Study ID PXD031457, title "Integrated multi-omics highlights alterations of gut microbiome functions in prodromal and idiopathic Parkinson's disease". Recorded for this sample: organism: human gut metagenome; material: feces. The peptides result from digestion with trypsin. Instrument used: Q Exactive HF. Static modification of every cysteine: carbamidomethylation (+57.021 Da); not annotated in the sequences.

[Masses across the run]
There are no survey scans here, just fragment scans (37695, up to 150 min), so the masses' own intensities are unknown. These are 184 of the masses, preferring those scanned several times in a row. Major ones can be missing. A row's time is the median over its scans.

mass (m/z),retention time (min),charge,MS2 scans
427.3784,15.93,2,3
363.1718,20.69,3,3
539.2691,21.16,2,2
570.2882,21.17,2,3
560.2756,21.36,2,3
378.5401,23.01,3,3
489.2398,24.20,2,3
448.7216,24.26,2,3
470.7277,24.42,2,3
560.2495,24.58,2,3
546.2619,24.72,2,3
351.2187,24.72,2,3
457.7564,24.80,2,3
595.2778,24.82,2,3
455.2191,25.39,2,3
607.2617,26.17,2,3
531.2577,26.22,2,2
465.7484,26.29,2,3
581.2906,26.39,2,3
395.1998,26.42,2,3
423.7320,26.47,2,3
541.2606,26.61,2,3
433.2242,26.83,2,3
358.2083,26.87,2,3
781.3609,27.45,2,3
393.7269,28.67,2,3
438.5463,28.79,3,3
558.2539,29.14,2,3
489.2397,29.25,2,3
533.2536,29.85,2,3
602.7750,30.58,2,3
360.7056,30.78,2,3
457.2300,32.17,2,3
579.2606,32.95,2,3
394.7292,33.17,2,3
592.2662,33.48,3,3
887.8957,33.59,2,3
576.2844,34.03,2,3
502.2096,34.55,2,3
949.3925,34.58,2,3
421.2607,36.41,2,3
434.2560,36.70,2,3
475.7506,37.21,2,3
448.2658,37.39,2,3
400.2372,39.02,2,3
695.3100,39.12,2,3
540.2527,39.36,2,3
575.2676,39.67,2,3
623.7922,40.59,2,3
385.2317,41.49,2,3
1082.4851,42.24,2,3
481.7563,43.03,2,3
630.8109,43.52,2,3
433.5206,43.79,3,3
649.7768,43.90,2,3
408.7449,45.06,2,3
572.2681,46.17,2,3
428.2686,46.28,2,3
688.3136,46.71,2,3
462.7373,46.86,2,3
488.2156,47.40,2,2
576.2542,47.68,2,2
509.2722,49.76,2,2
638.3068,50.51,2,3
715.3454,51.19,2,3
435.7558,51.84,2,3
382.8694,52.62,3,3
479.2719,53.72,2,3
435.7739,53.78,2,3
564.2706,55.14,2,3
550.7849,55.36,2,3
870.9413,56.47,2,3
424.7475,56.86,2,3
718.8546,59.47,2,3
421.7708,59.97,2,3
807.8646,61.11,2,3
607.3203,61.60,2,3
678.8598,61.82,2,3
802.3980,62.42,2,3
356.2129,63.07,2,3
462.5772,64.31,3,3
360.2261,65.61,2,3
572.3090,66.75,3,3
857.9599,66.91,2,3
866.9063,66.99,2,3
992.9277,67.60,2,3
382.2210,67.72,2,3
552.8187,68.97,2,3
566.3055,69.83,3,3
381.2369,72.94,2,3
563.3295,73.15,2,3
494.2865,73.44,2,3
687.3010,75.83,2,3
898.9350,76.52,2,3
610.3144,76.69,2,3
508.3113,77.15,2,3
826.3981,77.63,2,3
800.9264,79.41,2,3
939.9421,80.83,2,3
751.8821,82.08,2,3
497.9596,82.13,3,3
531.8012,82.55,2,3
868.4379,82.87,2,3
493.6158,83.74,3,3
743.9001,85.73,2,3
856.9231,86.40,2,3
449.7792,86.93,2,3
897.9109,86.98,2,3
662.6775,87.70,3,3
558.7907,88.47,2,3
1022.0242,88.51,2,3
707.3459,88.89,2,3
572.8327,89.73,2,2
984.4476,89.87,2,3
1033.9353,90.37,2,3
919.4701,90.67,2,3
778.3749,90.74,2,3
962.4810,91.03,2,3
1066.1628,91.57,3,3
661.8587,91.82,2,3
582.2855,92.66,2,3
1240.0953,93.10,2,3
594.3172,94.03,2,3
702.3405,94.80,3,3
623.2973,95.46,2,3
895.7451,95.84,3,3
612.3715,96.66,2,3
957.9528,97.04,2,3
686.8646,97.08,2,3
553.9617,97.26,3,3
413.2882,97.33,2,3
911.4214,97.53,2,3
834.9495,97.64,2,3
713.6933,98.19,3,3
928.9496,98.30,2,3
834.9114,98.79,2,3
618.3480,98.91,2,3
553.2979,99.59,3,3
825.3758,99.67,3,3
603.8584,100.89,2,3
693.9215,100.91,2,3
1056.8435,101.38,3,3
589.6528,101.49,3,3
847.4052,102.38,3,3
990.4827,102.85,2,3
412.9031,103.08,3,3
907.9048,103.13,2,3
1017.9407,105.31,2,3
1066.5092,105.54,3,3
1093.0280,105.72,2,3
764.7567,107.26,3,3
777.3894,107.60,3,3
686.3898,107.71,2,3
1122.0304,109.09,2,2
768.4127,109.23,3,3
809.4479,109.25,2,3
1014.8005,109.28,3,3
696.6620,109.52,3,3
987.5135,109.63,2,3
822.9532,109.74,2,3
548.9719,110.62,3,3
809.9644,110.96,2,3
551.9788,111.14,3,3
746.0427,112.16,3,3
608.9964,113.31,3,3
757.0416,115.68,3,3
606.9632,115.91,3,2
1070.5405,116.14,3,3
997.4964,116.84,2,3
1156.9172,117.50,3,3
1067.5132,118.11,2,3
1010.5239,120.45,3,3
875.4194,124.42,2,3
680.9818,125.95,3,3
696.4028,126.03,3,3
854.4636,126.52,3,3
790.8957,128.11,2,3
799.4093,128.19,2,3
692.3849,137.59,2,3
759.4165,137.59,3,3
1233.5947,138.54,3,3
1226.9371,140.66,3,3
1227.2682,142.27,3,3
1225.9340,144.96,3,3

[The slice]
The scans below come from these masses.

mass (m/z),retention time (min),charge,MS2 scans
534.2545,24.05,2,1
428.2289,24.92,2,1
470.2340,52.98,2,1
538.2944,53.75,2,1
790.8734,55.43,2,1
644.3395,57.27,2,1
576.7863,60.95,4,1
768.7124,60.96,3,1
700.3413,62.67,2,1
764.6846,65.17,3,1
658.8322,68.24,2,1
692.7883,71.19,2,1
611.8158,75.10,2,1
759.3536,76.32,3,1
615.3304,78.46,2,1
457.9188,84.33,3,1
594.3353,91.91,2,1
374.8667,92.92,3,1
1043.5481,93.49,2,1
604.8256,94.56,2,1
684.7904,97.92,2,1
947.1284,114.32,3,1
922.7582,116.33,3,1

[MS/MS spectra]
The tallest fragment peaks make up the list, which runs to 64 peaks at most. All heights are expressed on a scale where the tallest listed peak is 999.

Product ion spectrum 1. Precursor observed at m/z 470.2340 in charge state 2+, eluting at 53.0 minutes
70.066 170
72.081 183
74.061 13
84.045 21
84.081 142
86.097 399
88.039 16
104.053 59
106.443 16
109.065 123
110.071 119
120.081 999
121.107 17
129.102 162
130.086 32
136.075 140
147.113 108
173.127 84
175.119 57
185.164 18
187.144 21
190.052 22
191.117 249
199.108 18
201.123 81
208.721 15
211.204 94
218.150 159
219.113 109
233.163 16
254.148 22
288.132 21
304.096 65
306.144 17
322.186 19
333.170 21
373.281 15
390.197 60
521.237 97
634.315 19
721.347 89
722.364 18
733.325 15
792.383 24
Interpreted peaks:
147.113 → y1 +K
218.150 → y2 +A
390.197 → y4 +GD
521.237 → y5 +M
634.315 → y6 +L
721.347 → y7 +S
792.383 → y8 +A
219.113 → b2 +FA
306.144 → b3 +S
129.102 → y1-H2O
130.086 → y1-NH3
201.123 → y2-NH3
288.132 → b3-H2O
191.117 → a2
304.096 → int MGD
84.081 → Imm-K-NH3
86.097 → Imm-L/I
88.039 → Imm-D
104.053 → Imm-M
120.081 → Imm-F
Rank 1: FASLMGDAK, almost certain

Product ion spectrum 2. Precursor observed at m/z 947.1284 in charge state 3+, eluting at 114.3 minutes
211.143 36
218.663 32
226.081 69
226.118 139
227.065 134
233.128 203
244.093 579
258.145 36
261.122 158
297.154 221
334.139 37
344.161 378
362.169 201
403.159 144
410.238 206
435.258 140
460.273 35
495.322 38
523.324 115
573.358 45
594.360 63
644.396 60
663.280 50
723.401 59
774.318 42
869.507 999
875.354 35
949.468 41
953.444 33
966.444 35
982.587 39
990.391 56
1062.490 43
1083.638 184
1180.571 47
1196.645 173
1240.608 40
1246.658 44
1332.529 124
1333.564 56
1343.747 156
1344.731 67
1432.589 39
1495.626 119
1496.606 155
Interpreted peaks:
460.273 → y4
573.358 → y5 +L
644.396 → y6 +A
869.507 → y8 +PQ
435.258 → y8^2
982.587 → y9 +I
1083.638 → y10 +T
1343.747 → y12 +PY
244.093 → b2 +DQ
1332.529 → b11
1495.626 → b12 +Y
258.145 → y2-H2O
226.081 → b2-H2O
227.065 → b2-NH3
211.143 → int IP
226.118 → int PQ
233.128 → int YP-CO
261.122 → int YP
297.154 → int PQA
344.161 → int PYT-H2O
362.169 → int PYT
410.238 → int IPQA
523.324 → int PQALL
594.360 → int PQALLA
Rank 1: DQVDDIM(ox)HTFNYPYTIPQALLAEK at M+1, highly likely

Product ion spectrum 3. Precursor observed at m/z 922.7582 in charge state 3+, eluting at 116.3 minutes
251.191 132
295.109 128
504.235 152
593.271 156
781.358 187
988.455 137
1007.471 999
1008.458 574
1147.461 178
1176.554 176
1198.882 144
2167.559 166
Interpreted peaks:
781.358 → y7
1007.471 → y9 +PE
504.235 → y9^2
295.109 → b2 +MY
593.271 → b6
1147.461 → b10
Rank 1: MYGAGIFYEDAANEIIPEAYEEAAK at M+1, about even / MYGAGIFYEDAAN(deam)EIIPEAYEEAAK, less likely
The 1 Da shift has two readings: isotope or deamidation.

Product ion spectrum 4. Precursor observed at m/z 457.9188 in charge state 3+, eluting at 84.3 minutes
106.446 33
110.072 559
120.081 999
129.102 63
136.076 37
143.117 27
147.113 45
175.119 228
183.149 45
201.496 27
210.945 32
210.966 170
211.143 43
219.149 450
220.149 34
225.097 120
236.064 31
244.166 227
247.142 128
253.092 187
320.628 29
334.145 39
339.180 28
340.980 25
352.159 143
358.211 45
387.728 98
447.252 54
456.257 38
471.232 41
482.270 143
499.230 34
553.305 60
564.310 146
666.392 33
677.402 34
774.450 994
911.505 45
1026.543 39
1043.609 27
Interpreted peaks:
175.119 → y1 +R
564.310 → y4 +FLE
677.402 → y5 +L
774.450 → y6 +P
387.728 → y6^2
911.505 → y7 +H
456.257 → y7^2
1026.543 → y8 +D
247.142 → b2 +VF
447.252 → y7-H2O^2
339.180 → b6-H2O^2
219.149 → a2
183.149 → int PL-CO
211.143 → int PL
225.097 → int DH-CO
253.092 → int DH
352.159 → int VDH
358.211 → int PLF
499.230 → int FVDH
110.072 → Imm-H
120.081 → Imm-F
Rank 1: VFVDHPLFLER, almost certain

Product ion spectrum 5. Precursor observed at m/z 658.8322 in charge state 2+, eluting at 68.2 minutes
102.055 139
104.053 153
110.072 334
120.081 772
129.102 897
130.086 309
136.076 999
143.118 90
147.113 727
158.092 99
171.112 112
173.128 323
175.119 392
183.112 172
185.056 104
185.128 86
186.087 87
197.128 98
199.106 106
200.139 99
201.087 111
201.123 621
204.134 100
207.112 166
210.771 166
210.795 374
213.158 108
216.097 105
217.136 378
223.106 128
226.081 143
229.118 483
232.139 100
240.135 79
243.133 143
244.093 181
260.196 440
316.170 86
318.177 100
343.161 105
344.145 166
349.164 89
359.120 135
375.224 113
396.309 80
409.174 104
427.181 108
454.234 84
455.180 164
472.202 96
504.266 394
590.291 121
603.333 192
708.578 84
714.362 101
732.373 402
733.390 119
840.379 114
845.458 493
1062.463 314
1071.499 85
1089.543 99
Interpreted peaks:
147.113 → y1 +K
260.196 → y2 +L
375.224 → y3 +D
504.266 → y4 +E
603.333 → y5 +V
732.373 → y6 +E
845.458 → y7 +L
229.118 → b2 +LD
343.161 → b3 +N
472.202 → b4 +E
129.102 → y1-H2O
130.086 → y1-NH3
714.362 → y6-H2O
455.180 → b4-NH3
201.123 → a2
344.145 → int VED
359.120 → int DNE
102.055 → Imm-E
Rank 1: LDNELEVEDLK, almost certain

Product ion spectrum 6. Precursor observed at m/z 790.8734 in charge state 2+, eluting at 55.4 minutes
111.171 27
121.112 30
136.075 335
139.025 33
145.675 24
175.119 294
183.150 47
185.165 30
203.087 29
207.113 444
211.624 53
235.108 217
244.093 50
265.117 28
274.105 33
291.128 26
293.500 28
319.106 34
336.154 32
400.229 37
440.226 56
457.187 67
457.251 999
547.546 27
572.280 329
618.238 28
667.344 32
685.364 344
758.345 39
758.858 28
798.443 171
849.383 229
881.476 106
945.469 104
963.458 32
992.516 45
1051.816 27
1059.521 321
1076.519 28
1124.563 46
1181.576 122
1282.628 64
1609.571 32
Interpreted peaks:
175.119 → y1 +R
400.229 → y3 +PQ
457.251 → y4 +G
572.280 → y5 +D
685.364 → y6 +L
798.443 → y7 +I
945.469 → y8 +M(ox)
235.108 → b2 +AY
336.154 → b3 +T
440.226 → y4-NH3
667.344 → y6-H2O
1124.563 → y10-CH4SO
207.113 → a2
244.093 → int DQ
265.117 → int YT
274.105 → int TGD
136.075 → Imm-Y
Rank 1: AYTGDQM(ox)ILDGPQR, almost certain

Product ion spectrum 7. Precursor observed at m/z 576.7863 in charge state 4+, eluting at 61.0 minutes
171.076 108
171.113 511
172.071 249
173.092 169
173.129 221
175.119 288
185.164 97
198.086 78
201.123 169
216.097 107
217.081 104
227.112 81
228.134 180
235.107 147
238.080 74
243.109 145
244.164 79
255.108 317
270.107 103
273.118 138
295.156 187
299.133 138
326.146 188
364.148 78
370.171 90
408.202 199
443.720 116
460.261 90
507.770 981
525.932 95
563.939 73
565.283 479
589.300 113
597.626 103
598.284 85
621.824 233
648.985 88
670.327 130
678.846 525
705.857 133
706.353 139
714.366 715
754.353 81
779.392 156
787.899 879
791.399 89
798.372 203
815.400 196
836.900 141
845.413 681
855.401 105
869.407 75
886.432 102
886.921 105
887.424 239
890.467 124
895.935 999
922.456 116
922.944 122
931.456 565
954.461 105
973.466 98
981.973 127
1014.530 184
Interpreted peaks:
175.119 → y1 +R
460.261 → y3 +RE
589.300 → y4 +E
295.156 → y4^2
815.400 → y6 +PE
408.202 → y6^2
886.432 → y7 +A
443.720 → y7^2
1014.530 → y8 +K
507.770 → y8^2
565.283 → y9^2 +D
621.824 → y10^2 +I
678.846 → y11^2 +N
714.366 → y12^2 +A
787.899 → y13^2 +F
845.413 → y14^2 +D
563.939 → y14^3
895.935 → y15^2 +T
597.626 → y15^3
931.456 → y16^2 +A
981.973 → y17^2 +T
171.113 → b2 +VA
228.134 → b3 +G
922.944 → b18^2
798.372 → y6-NH3
869.407 → y7-NH3
670.327 → y11-NH3^2
705.857 → y12-NH3^2
779.392 → y13-NH3^2
836.900 → y14-NH3^2
887.424 → y15-NH3^2
922.456 → y16-H2O^2
973.466 → y17-NH3^2
598.284 → b7-NH3
172.071 → int GN
173.092 → int TA
198.086 → int NT-H2O
216.097 → int NT
217.081 → int TD
243.109 → int AGN
255.108 → int GNT-H2O
273.118 → int GNT
364.148 → int TDF
706.353 → y12-NH3^2 isotope
Rank 1: VAGNTATDFANIDKAPEERER, almost certain

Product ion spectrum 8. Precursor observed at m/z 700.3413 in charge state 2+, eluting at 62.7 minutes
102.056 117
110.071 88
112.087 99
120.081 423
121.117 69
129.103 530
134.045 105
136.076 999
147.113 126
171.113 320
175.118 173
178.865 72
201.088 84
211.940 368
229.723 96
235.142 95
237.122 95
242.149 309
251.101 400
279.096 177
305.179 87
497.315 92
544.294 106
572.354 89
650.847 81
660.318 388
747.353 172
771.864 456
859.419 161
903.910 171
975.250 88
Interpreted peaks:
147.113 → y1 +K
305.179 → y3 +GT
660.318 → y6 +PEE
747.353 → y7 +S
171.113 → b2 +LG
242.149 → b3 +A
129.103 → y1-H2O
251.101 → int YS
102.056 → Imm-E
120.081 → Imm-F
136.076 → Imm-Y
Rank 1: LGAFTYSPEEGTK, highly likely

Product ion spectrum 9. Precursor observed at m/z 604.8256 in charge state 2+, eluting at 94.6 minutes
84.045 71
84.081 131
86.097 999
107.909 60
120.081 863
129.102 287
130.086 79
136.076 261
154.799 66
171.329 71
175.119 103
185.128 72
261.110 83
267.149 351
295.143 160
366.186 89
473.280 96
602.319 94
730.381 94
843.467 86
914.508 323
Interpreted peaks:
175.119 → y1 +R
473.280 → y4 +LAN
602.319 → y5 +E
730.381 → y6 +Q
843.467 → y7 +L
914.508 → y8 +A
295.143 → b2 +FF
366.186 → b3 +A
267.149 → a2
185.128 → int AL
84.045 → Imm-E-H2O
86.097 → Imm-L/I
120.081 → Imm-F
Rank 1: FFALQELANR, almost certain

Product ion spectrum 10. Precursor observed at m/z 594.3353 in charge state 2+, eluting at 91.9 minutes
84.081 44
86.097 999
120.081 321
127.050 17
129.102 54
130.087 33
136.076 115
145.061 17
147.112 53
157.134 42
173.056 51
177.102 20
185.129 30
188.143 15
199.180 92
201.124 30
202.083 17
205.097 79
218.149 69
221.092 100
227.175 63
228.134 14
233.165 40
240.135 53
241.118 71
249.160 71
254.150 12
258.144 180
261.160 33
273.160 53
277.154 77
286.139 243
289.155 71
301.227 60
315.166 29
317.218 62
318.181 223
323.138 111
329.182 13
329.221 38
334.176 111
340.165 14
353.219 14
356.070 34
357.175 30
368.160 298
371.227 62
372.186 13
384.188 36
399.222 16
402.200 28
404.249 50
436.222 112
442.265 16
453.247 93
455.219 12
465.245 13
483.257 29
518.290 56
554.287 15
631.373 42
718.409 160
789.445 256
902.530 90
Interpreted peaks:
147.112 → y1 +K
218.149 → y2 +A
317.218 → y3 +V
404.249 → y4 +S
518.290 → y5 +N
631.373 → y6 +L
718.409 → y7 +S
789.445 → y8 +A
902.530 → y9 +L
173.056 → b2 +N(deam)G
286.139 → b3 +L
399.222 → b4 +L
129.102 → y1-H2O
130.087 → y1-NH3
201.124 → y2-NH3
145.061 → a2
258.144 → a3
371.227 → a4
157.134 → int LA-CO
185.129 → int LA
199.180 → int LL-CO
202.083 → int NS
227.175 → int LL
228.134 → int LN
315.166 → int SLN
372.186 → int NSVA
402.200 → int SLNS
84.081 → Imm-K-NH3
86.097 → Imm-L/I
Rank 1: N(deam)GLLASLNSVAK, almost certain

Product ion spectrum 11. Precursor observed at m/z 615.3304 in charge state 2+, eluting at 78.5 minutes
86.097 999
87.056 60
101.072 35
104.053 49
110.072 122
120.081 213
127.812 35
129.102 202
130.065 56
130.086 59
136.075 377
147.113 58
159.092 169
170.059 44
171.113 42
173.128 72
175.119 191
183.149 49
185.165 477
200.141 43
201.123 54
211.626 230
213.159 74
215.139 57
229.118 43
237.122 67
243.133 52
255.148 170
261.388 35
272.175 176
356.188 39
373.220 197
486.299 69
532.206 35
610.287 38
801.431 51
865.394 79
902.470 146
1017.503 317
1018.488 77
Interpreted peaks:
175.119 → y1 +R
373.220 → y3 +PT
486.299 → y4 +I
801.431 → y6 +WE
902.470 → y7 +T
1017.503 → y8 +D
213.159 → b2 +LV
356.188 → y3-NH3
185.165 → a2
215.139 → int EI-CO
243.133 → int EI
532.206 → int DTWE
86.097 → Imm-L/I
159.092 → Imm-W
Rank 1: LVDTWEIPTR, almost certain

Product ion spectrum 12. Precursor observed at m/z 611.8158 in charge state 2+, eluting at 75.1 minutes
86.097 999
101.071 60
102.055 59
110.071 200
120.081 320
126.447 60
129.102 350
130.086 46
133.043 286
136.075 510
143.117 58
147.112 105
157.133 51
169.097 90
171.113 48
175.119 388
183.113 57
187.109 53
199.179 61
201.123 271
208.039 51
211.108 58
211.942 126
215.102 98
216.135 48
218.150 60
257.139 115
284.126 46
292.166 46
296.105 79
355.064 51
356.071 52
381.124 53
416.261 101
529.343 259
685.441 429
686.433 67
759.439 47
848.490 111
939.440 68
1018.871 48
Interpreted peaks:
175.119 → y1 +R
416.261 → y4 +GIA
529.343 → y5 +L
685.441 → y7 +GV
848.490 → y8 +Y
215.102 → b2 +VD
187.109 → a2
143.117 → int LG-CO
171.113 → int LG
381.124 → int CYG
86.097 → Imm-L/I
133.043 → Imm-C(cam)
136.075 → Imm-Y
Rank 1: VDCYGVLGIAR, highly likely

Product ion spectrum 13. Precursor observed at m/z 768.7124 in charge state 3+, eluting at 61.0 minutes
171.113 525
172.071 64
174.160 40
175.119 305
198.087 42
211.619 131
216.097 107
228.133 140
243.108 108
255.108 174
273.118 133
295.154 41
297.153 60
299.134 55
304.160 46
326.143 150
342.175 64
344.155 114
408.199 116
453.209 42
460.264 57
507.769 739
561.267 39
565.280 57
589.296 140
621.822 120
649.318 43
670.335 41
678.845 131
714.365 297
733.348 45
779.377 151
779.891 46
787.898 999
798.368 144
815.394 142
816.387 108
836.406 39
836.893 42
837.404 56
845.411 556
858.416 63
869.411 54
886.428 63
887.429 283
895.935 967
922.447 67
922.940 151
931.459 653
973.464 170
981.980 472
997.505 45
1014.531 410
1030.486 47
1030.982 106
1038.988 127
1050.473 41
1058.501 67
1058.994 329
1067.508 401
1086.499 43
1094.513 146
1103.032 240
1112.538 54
The same neutral mass as scan 7, in a different charge state and at about the same time. Recurring here: that scan's y10^2, y11^2, y12^2, y13^2, y14^2, y15^2, y16^2 and y17^2.
Interpreted peaks:
175.119 → y1 +R
304.160 → y2 +E
460.264 → y3 +R
589.296 → y4 +E
295.154 → y4^2
815.394 → y6 +PE
408.199 → y6^2
886.428 → y7 +A
1014.531 → y8 +K
507.769 → y8^2
565.280 → y9^2 +D
621.822 → y10^2 +I
678.845 → y11^2 +N
714.365 → y12^2 +A
787.898 → y13^2 +F
845.411 → y14^2 +D
895.935 → y15^2 +T
931.459 → y16^2 +A
981.980 → y17^2 +T
1038.988 → y18^2 +N
1067.508 → y19^2 +G
1103.032 → y20^2 +A
171.113 → b2 +VA
228.133 → b3 +G
342.175 → b4 +N
858.416 → b17^2
922.940 → b18^2 +E
798.368 → y6-NH3
869.411 → y7-NH3
997.505 → y8-NH3
1112.538 → y9-NH3
670.335 → y11-NH3^2
779.377 → y13-NH3^2
836.406 → y14-H2O^2
836.893 → y14-NH3^2
887.429 → y15-NH3^2
922.447 → y16-H2O^2
973.464 → y17-NH3^2
1030.486 → y18-NH3^2
1058.501 → y19-H2O^2
1058.994 → y19-NH3^2
1094.513 → y20-NH3^2
172.071 → int GN
198.087 → int NT-H2O
216.097 → int NT
243.108 → int AGN
255.108 → int GNT-H2O
273.118 → int GNT
344.155 → int AGNT
1030.982 → y18-NH3^2 isotope
Rank 1: VAGNTATDFANIDKAPEERER, almost certain

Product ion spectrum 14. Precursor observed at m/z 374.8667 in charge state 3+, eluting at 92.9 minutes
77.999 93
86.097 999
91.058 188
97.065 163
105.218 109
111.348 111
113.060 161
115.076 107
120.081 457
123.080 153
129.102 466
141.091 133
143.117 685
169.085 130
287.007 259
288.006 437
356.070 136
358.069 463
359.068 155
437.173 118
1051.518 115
Interpreted peaks: -
Rank 1: no peptide assigned

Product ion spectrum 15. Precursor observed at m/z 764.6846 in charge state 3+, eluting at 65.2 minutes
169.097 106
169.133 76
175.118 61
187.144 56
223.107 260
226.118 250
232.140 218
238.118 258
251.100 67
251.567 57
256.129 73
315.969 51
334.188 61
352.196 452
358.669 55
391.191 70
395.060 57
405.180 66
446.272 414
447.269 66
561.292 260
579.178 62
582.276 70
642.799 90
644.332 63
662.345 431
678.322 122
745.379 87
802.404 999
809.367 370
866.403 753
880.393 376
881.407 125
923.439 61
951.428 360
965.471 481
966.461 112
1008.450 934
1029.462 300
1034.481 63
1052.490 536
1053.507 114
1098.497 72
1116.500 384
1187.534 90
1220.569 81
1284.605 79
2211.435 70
Interpreted peaks:
175.118 → y1 +R
232.140 → y2 +G
446.272 → y4 +TL
561.292 → y5 +D
662.345 → y6 +T
866.403 → y8 +GM(ox)
1029.462 → y9 +Y
1116.500 → y10 +S
1187.534 → y11 +A
1284.605 → y12 +P
642.799 → y12^2
352.196 → b3 +TLH
678.322 → b6 +PDN
809.367 → b7 +M
405.180 → b7^2
880.393 → b8 +A
951.428 → b9 +A
1008.450 → b10 +G
644.332 → y6-H2O
745.379 → y7-CH4SO
802.404 → y8-CH4SO
965.471 → y9-CH4SO
1098.497 → y10-H2O
334.188 → b3-H2O
187.144 → a2
923.439 → a9
169.097 → int PA
223.107 → int SY-CO
226.118 → int AGP
238.118 → int PAS-H2O
251.100 → int SY
256.129 → int PAS
Rank 1: TLHPDNMAAGPASYGM(ox)TDTLGR, almost certain

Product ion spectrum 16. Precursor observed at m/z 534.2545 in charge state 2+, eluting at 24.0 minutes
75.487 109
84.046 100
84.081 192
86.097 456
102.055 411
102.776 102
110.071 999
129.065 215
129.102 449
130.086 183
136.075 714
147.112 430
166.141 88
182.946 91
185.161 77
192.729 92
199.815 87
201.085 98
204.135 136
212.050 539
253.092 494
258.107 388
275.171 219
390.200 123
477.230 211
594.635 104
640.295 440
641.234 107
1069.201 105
Interpreted peaks:
147.112 → y1 +K
204.135 → y2 +G
275.171 → y3 +A
390.200 → y4 +D
477.230 → y5 +S
640.295 → y6 +Y
129.065 → b2 +AG
258.107 → b3 +E
129.102 → y1-H2O
130.086 → y1-NH3
84.046 → Imm-E-H2O
84.081 → Imm-K-NH3
102.055 → Imm-E
136.075 → Imm-Y
Rank 1: AGEAVYSDAGK, almost certain

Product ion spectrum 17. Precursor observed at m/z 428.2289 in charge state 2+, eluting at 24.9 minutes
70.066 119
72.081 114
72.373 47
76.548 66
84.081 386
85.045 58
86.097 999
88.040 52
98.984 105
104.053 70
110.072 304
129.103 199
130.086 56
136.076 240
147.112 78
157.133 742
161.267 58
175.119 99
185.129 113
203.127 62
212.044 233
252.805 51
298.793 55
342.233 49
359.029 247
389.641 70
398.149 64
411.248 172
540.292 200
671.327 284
Interpreted peaks:
175.119 → y1 +R
411.248 → y3 +HV
540.292 → y4 +E
671.327 → y5 +M
185.129 → b2 +AI
157.133 → a2
398.149 → int MEH
72.081 → Imm-V
86.097 → Imm-L/I
104.053 → Imm-M
110.072 → Imm-H
Rank 1: AIMEHVR, about even

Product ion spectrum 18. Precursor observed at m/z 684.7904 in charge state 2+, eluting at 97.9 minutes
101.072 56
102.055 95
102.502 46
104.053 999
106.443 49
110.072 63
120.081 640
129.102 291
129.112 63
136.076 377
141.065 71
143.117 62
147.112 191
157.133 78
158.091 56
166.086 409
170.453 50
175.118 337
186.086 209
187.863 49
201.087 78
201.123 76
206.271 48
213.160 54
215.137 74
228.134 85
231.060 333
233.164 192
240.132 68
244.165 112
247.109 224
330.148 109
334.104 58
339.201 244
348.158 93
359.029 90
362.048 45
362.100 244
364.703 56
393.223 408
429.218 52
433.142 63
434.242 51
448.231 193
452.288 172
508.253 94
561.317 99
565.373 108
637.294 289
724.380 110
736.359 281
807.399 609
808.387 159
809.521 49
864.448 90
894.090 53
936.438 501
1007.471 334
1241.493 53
Interpreted peaks:
175.118 → y1 +R
393.223 → y3 +AF
508.253 → y4 +D
637.294 → y5 +E
736.359 → y6 +V
807.399 → y7 +A
936.438 → y8 +E
1007.471 → y9 +A
231.060 → b2 +DD
362.100 → b3 +M
433.142 → b4 +A
158.091 → y1-NH3
334.104 → a3
201.087 → int AE
102.055 → Imm-E
104.053 → Imm-M
120.081 → Imm-F
129.112 → Imm-R
Rank 1: DDMAEAVEDAFR, almost certain

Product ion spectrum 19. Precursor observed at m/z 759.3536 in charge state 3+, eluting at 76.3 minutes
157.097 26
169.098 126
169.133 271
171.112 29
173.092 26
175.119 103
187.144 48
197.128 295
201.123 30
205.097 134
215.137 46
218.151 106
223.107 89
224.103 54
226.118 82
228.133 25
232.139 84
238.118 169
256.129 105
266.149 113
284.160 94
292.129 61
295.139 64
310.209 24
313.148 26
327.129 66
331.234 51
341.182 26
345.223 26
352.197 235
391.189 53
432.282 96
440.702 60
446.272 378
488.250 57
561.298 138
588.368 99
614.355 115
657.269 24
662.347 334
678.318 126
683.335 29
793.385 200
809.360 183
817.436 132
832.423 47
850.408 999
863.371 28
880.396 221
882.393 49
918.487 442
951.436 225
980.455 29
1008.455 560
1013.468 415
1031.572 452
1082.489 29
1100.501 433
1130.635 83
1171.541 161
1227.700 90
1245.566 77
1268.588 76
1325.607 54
Against scan 15, this peptide measures about 15.99 Da lighter. The peaks in common include that scan's b8, b9, b10, y1, y2, y4, y5 and y6. Shifted by that mass: scan 15's y8 to 850.408, y9 to 1013.468, y10 to 1100.501, y11 to 1171.541, y12 to 1268.588.
Interpreted peaks:
175.119 → y1 +R
232.139 → y2 +G
345.223 → y3 +L
446.272 → y4 +T
561.298 → y5 +D
662.347 → y6 +T
793.385 → y7 +M
850.408 → y8 +G
1013.468 → y9 +Y
1100.501 → y10 +S
1171.541 → y11 +A
1268.588 → y12 +P
1325.607 → y13 +G
215.137 → b2 +TL
352.197 → b3 +H
678.318 → b6 +PDN
809.360 → b7 +M
880.396 → b8 +A
440.702 → b8^2
951.436 → b9 +A
1008.455 → b10 +G
1082.489 → y10-H2O
197.128 → b2-H2O
863.371 → b8-NH3
1245.566 → b13-H2O
187.144 → a2
980.455 → a10
169.098 → int PA
171.112 → int LG
226.118 → int AGP
238.118 → int PAS-H2O
256.129 → int PAS
313.148 → int GPAS
327.129 → int PDN
Rank 1: TLHPDNMAAGPASYGMTDTLGR, almost certain

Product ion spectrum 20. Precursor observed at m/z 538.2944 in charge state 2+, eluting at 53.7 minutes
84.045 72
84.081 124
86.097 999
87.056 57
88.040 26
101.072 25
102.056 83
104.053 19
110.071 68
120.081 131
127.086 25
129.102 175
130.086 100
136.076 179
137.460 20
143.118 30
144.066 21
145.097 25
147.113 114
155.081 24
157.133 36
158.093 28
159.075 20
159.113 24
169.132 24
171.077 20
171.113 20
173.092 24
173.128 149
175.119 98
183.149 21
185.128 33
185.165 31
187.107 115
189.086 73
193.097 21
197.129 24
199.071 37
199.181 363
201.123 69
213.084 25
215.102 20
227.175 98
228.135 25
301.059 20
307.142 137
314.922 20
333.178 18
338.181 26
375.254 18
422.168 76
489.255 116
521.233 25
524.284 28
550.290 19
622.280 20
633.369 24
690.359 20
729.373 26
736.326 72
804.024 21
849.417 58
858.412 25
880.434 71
Interpreted peaks:
147.113 → y1 +K
307.142 → y2 +C
422.168 → y3 +D
521.233 → y4 +V
622.280 → y5 +T
736.326 → y6 +N
849.417 → y7 +I
227.175 → b2 +LI
129.102 → y1-H2O
130.086 → y1-NH3
199.181 → a2
173.128 → int TV-CO
187.107 → int VD-CO
201.123 → int TV
215.102 → int VD
228.135 → int IN
84.081 → Imm-K-NH3
86.097 → Imm-L/I
87.056 → Imm-N
88.040 → Imm-D
Rank 1: LIINTVDCK, about even / LLINTVDCK, about even
I/L variants: identical fragment masses.

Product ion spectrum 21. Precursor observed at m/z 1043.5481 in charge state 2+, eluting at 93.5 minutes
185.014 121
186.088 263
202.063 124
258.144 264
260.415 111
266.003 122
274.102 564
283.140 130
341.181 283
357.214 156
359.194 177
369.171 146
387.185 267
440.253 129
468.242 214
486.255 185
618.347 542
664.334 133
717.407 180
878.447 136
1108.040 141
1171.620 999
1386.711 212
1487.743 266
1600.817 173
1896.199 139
Interpreted peaks:
618.347 → y5
717.407 → y6 +V
1171.620 → y10
1386.711 → y12 +SQ
1487.743 → y13 +T
1600.817 → y14 +I
274.102 → b3 +ESG
387.185 → b4 +L
486.255 → b5 +V
258.144 → y2-H2O
369.171 → b4-H2O
468.242 → b5-H2O
359.194 → a4
357.214 → int SGLV
Rank 1: ESGLVITSQPEIDVTQIEK, highly likely

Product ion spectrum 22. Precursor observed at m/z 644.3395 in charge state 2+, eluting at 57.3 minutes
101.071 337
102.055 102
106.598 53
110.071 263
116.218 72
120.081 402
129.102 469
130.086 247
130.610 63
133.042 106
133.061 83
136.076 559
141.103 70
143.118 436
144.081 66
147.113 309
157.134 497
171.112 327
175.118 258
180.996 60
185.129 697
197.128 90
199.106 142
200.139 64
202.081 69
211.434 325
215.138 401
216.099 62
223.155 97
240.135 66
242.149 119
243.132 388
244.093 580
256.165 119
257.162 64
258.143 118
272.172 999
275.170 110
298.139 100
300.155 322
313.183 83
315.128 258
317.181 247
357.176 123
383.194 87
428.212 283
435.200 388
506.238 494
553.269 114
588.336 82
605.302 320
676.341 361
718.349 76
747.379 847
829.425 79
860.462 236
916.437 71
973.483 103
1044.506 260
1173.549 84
Interpreted peaks:
147.113 → y1 +K
275.170 → y2 +Q
435.200 → y3 +C
506.238 → y4 +A
605.302 → y5 +V
676.341 → y6 +A
747.379 → y7 +A
860.462 → y8 +I
185.129 → b2 +LA
300.155 → b3 +D
428.212 → b4 +Q
129.102 → y1-H2O
130.086 → y1-NH3
257.162 → y2-H2O
258.143 → y2-NH3
157.134 → a2
242.149 → int AAV
256.165 → int IAA
315.128 → int ADQ
357.176 → int DQI
101.071 → Imm-Q
133.042 → Imm-C(cam)
Rank 1: LADQIAAVACQK, almost certain

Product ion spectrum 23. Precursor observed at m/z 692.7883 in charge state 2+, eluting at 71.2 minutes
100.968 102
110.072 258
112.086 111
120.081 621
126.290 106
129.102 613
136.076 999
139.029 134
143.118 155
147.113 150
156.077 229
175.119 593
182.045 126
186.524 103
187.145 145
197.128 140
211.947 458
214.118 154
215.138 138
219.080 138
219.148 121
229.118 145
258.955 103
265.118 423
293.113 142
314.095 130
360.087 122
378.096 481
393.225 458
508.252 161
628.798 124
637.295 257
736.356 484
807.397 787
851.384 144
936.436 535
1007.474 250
Compared with scan 18, this peptide measures about 16.00 Da heavier. The peaks in common include that scan's y1, y3, y4, y5, y6, y7, y8 and y9. Moved by the same mass: that scan's b3 to 378.096.
Interpreted peaks:
175.119 → y1 +R
393.225 → y3 +AF
508.252 → y4 +D
637.295 → y5 +E
736.356 → y6 +V
807.397 → y7 +A
936.436 → y8 +E
1007.474 → y9 +A
378.096 → b3 +DDM(ox)
360.087 → b3-H2O
219.080 → int M(ox)A
229.118 → int VE
112.086 → Imm-R-NH3
120.081 → Imm-F
Rank 1: DDM(ox)AEAVEDAFR, almost certain

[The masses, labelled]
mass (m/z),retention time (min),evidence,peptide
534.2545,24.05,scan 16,AGEAVYSDAGK
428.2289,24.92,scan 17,AIMEHVR (uncertain)
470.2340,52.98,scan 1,FASLMGDAK
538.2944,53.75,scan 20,LIINTVDCK (I or L uncertain)
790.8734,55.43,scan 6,AYTGDQM(ox)ILDGPQR
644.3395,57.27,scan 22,LADQIAAVACQK
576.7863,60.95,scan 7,VAGNTATDFANIDKAPEERER
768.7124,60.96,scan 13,VAGNTATDFANIDKAPEERER
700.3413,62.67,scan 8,LGAFTYSPEEGTK
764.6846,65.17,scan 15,TLHPDNMAAGPASYGM(ox)TDTLGR
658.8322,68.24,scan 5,LDNELEVEDLK
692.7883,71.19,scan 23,DDM(ox)AEAVEDAFR
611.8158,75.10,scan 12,VDCYGVLGIAR
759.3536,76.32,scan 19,TLHPDNMAAGPASYGMTDTLGR
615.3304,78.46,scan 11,LVDTWEIPTR
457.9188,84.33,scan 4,VFVDHPLFLER
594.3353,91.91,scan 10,N(deam)GLLASLNSVAK
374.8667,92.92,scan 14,not assigned
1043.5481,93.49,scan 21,ESGLVITSQPEIDVTQIEK
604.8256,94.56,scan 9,FFALQELANR
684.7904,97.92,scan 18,DDMAEAVEDAFR
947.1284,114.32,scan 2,DQVDDIM(ox)HTFNYPYTIPQALLAEK at M+1
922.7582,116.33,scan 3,MYGAGIFYEDAANEIIPEAYEEAAK at M+1 (only a guess)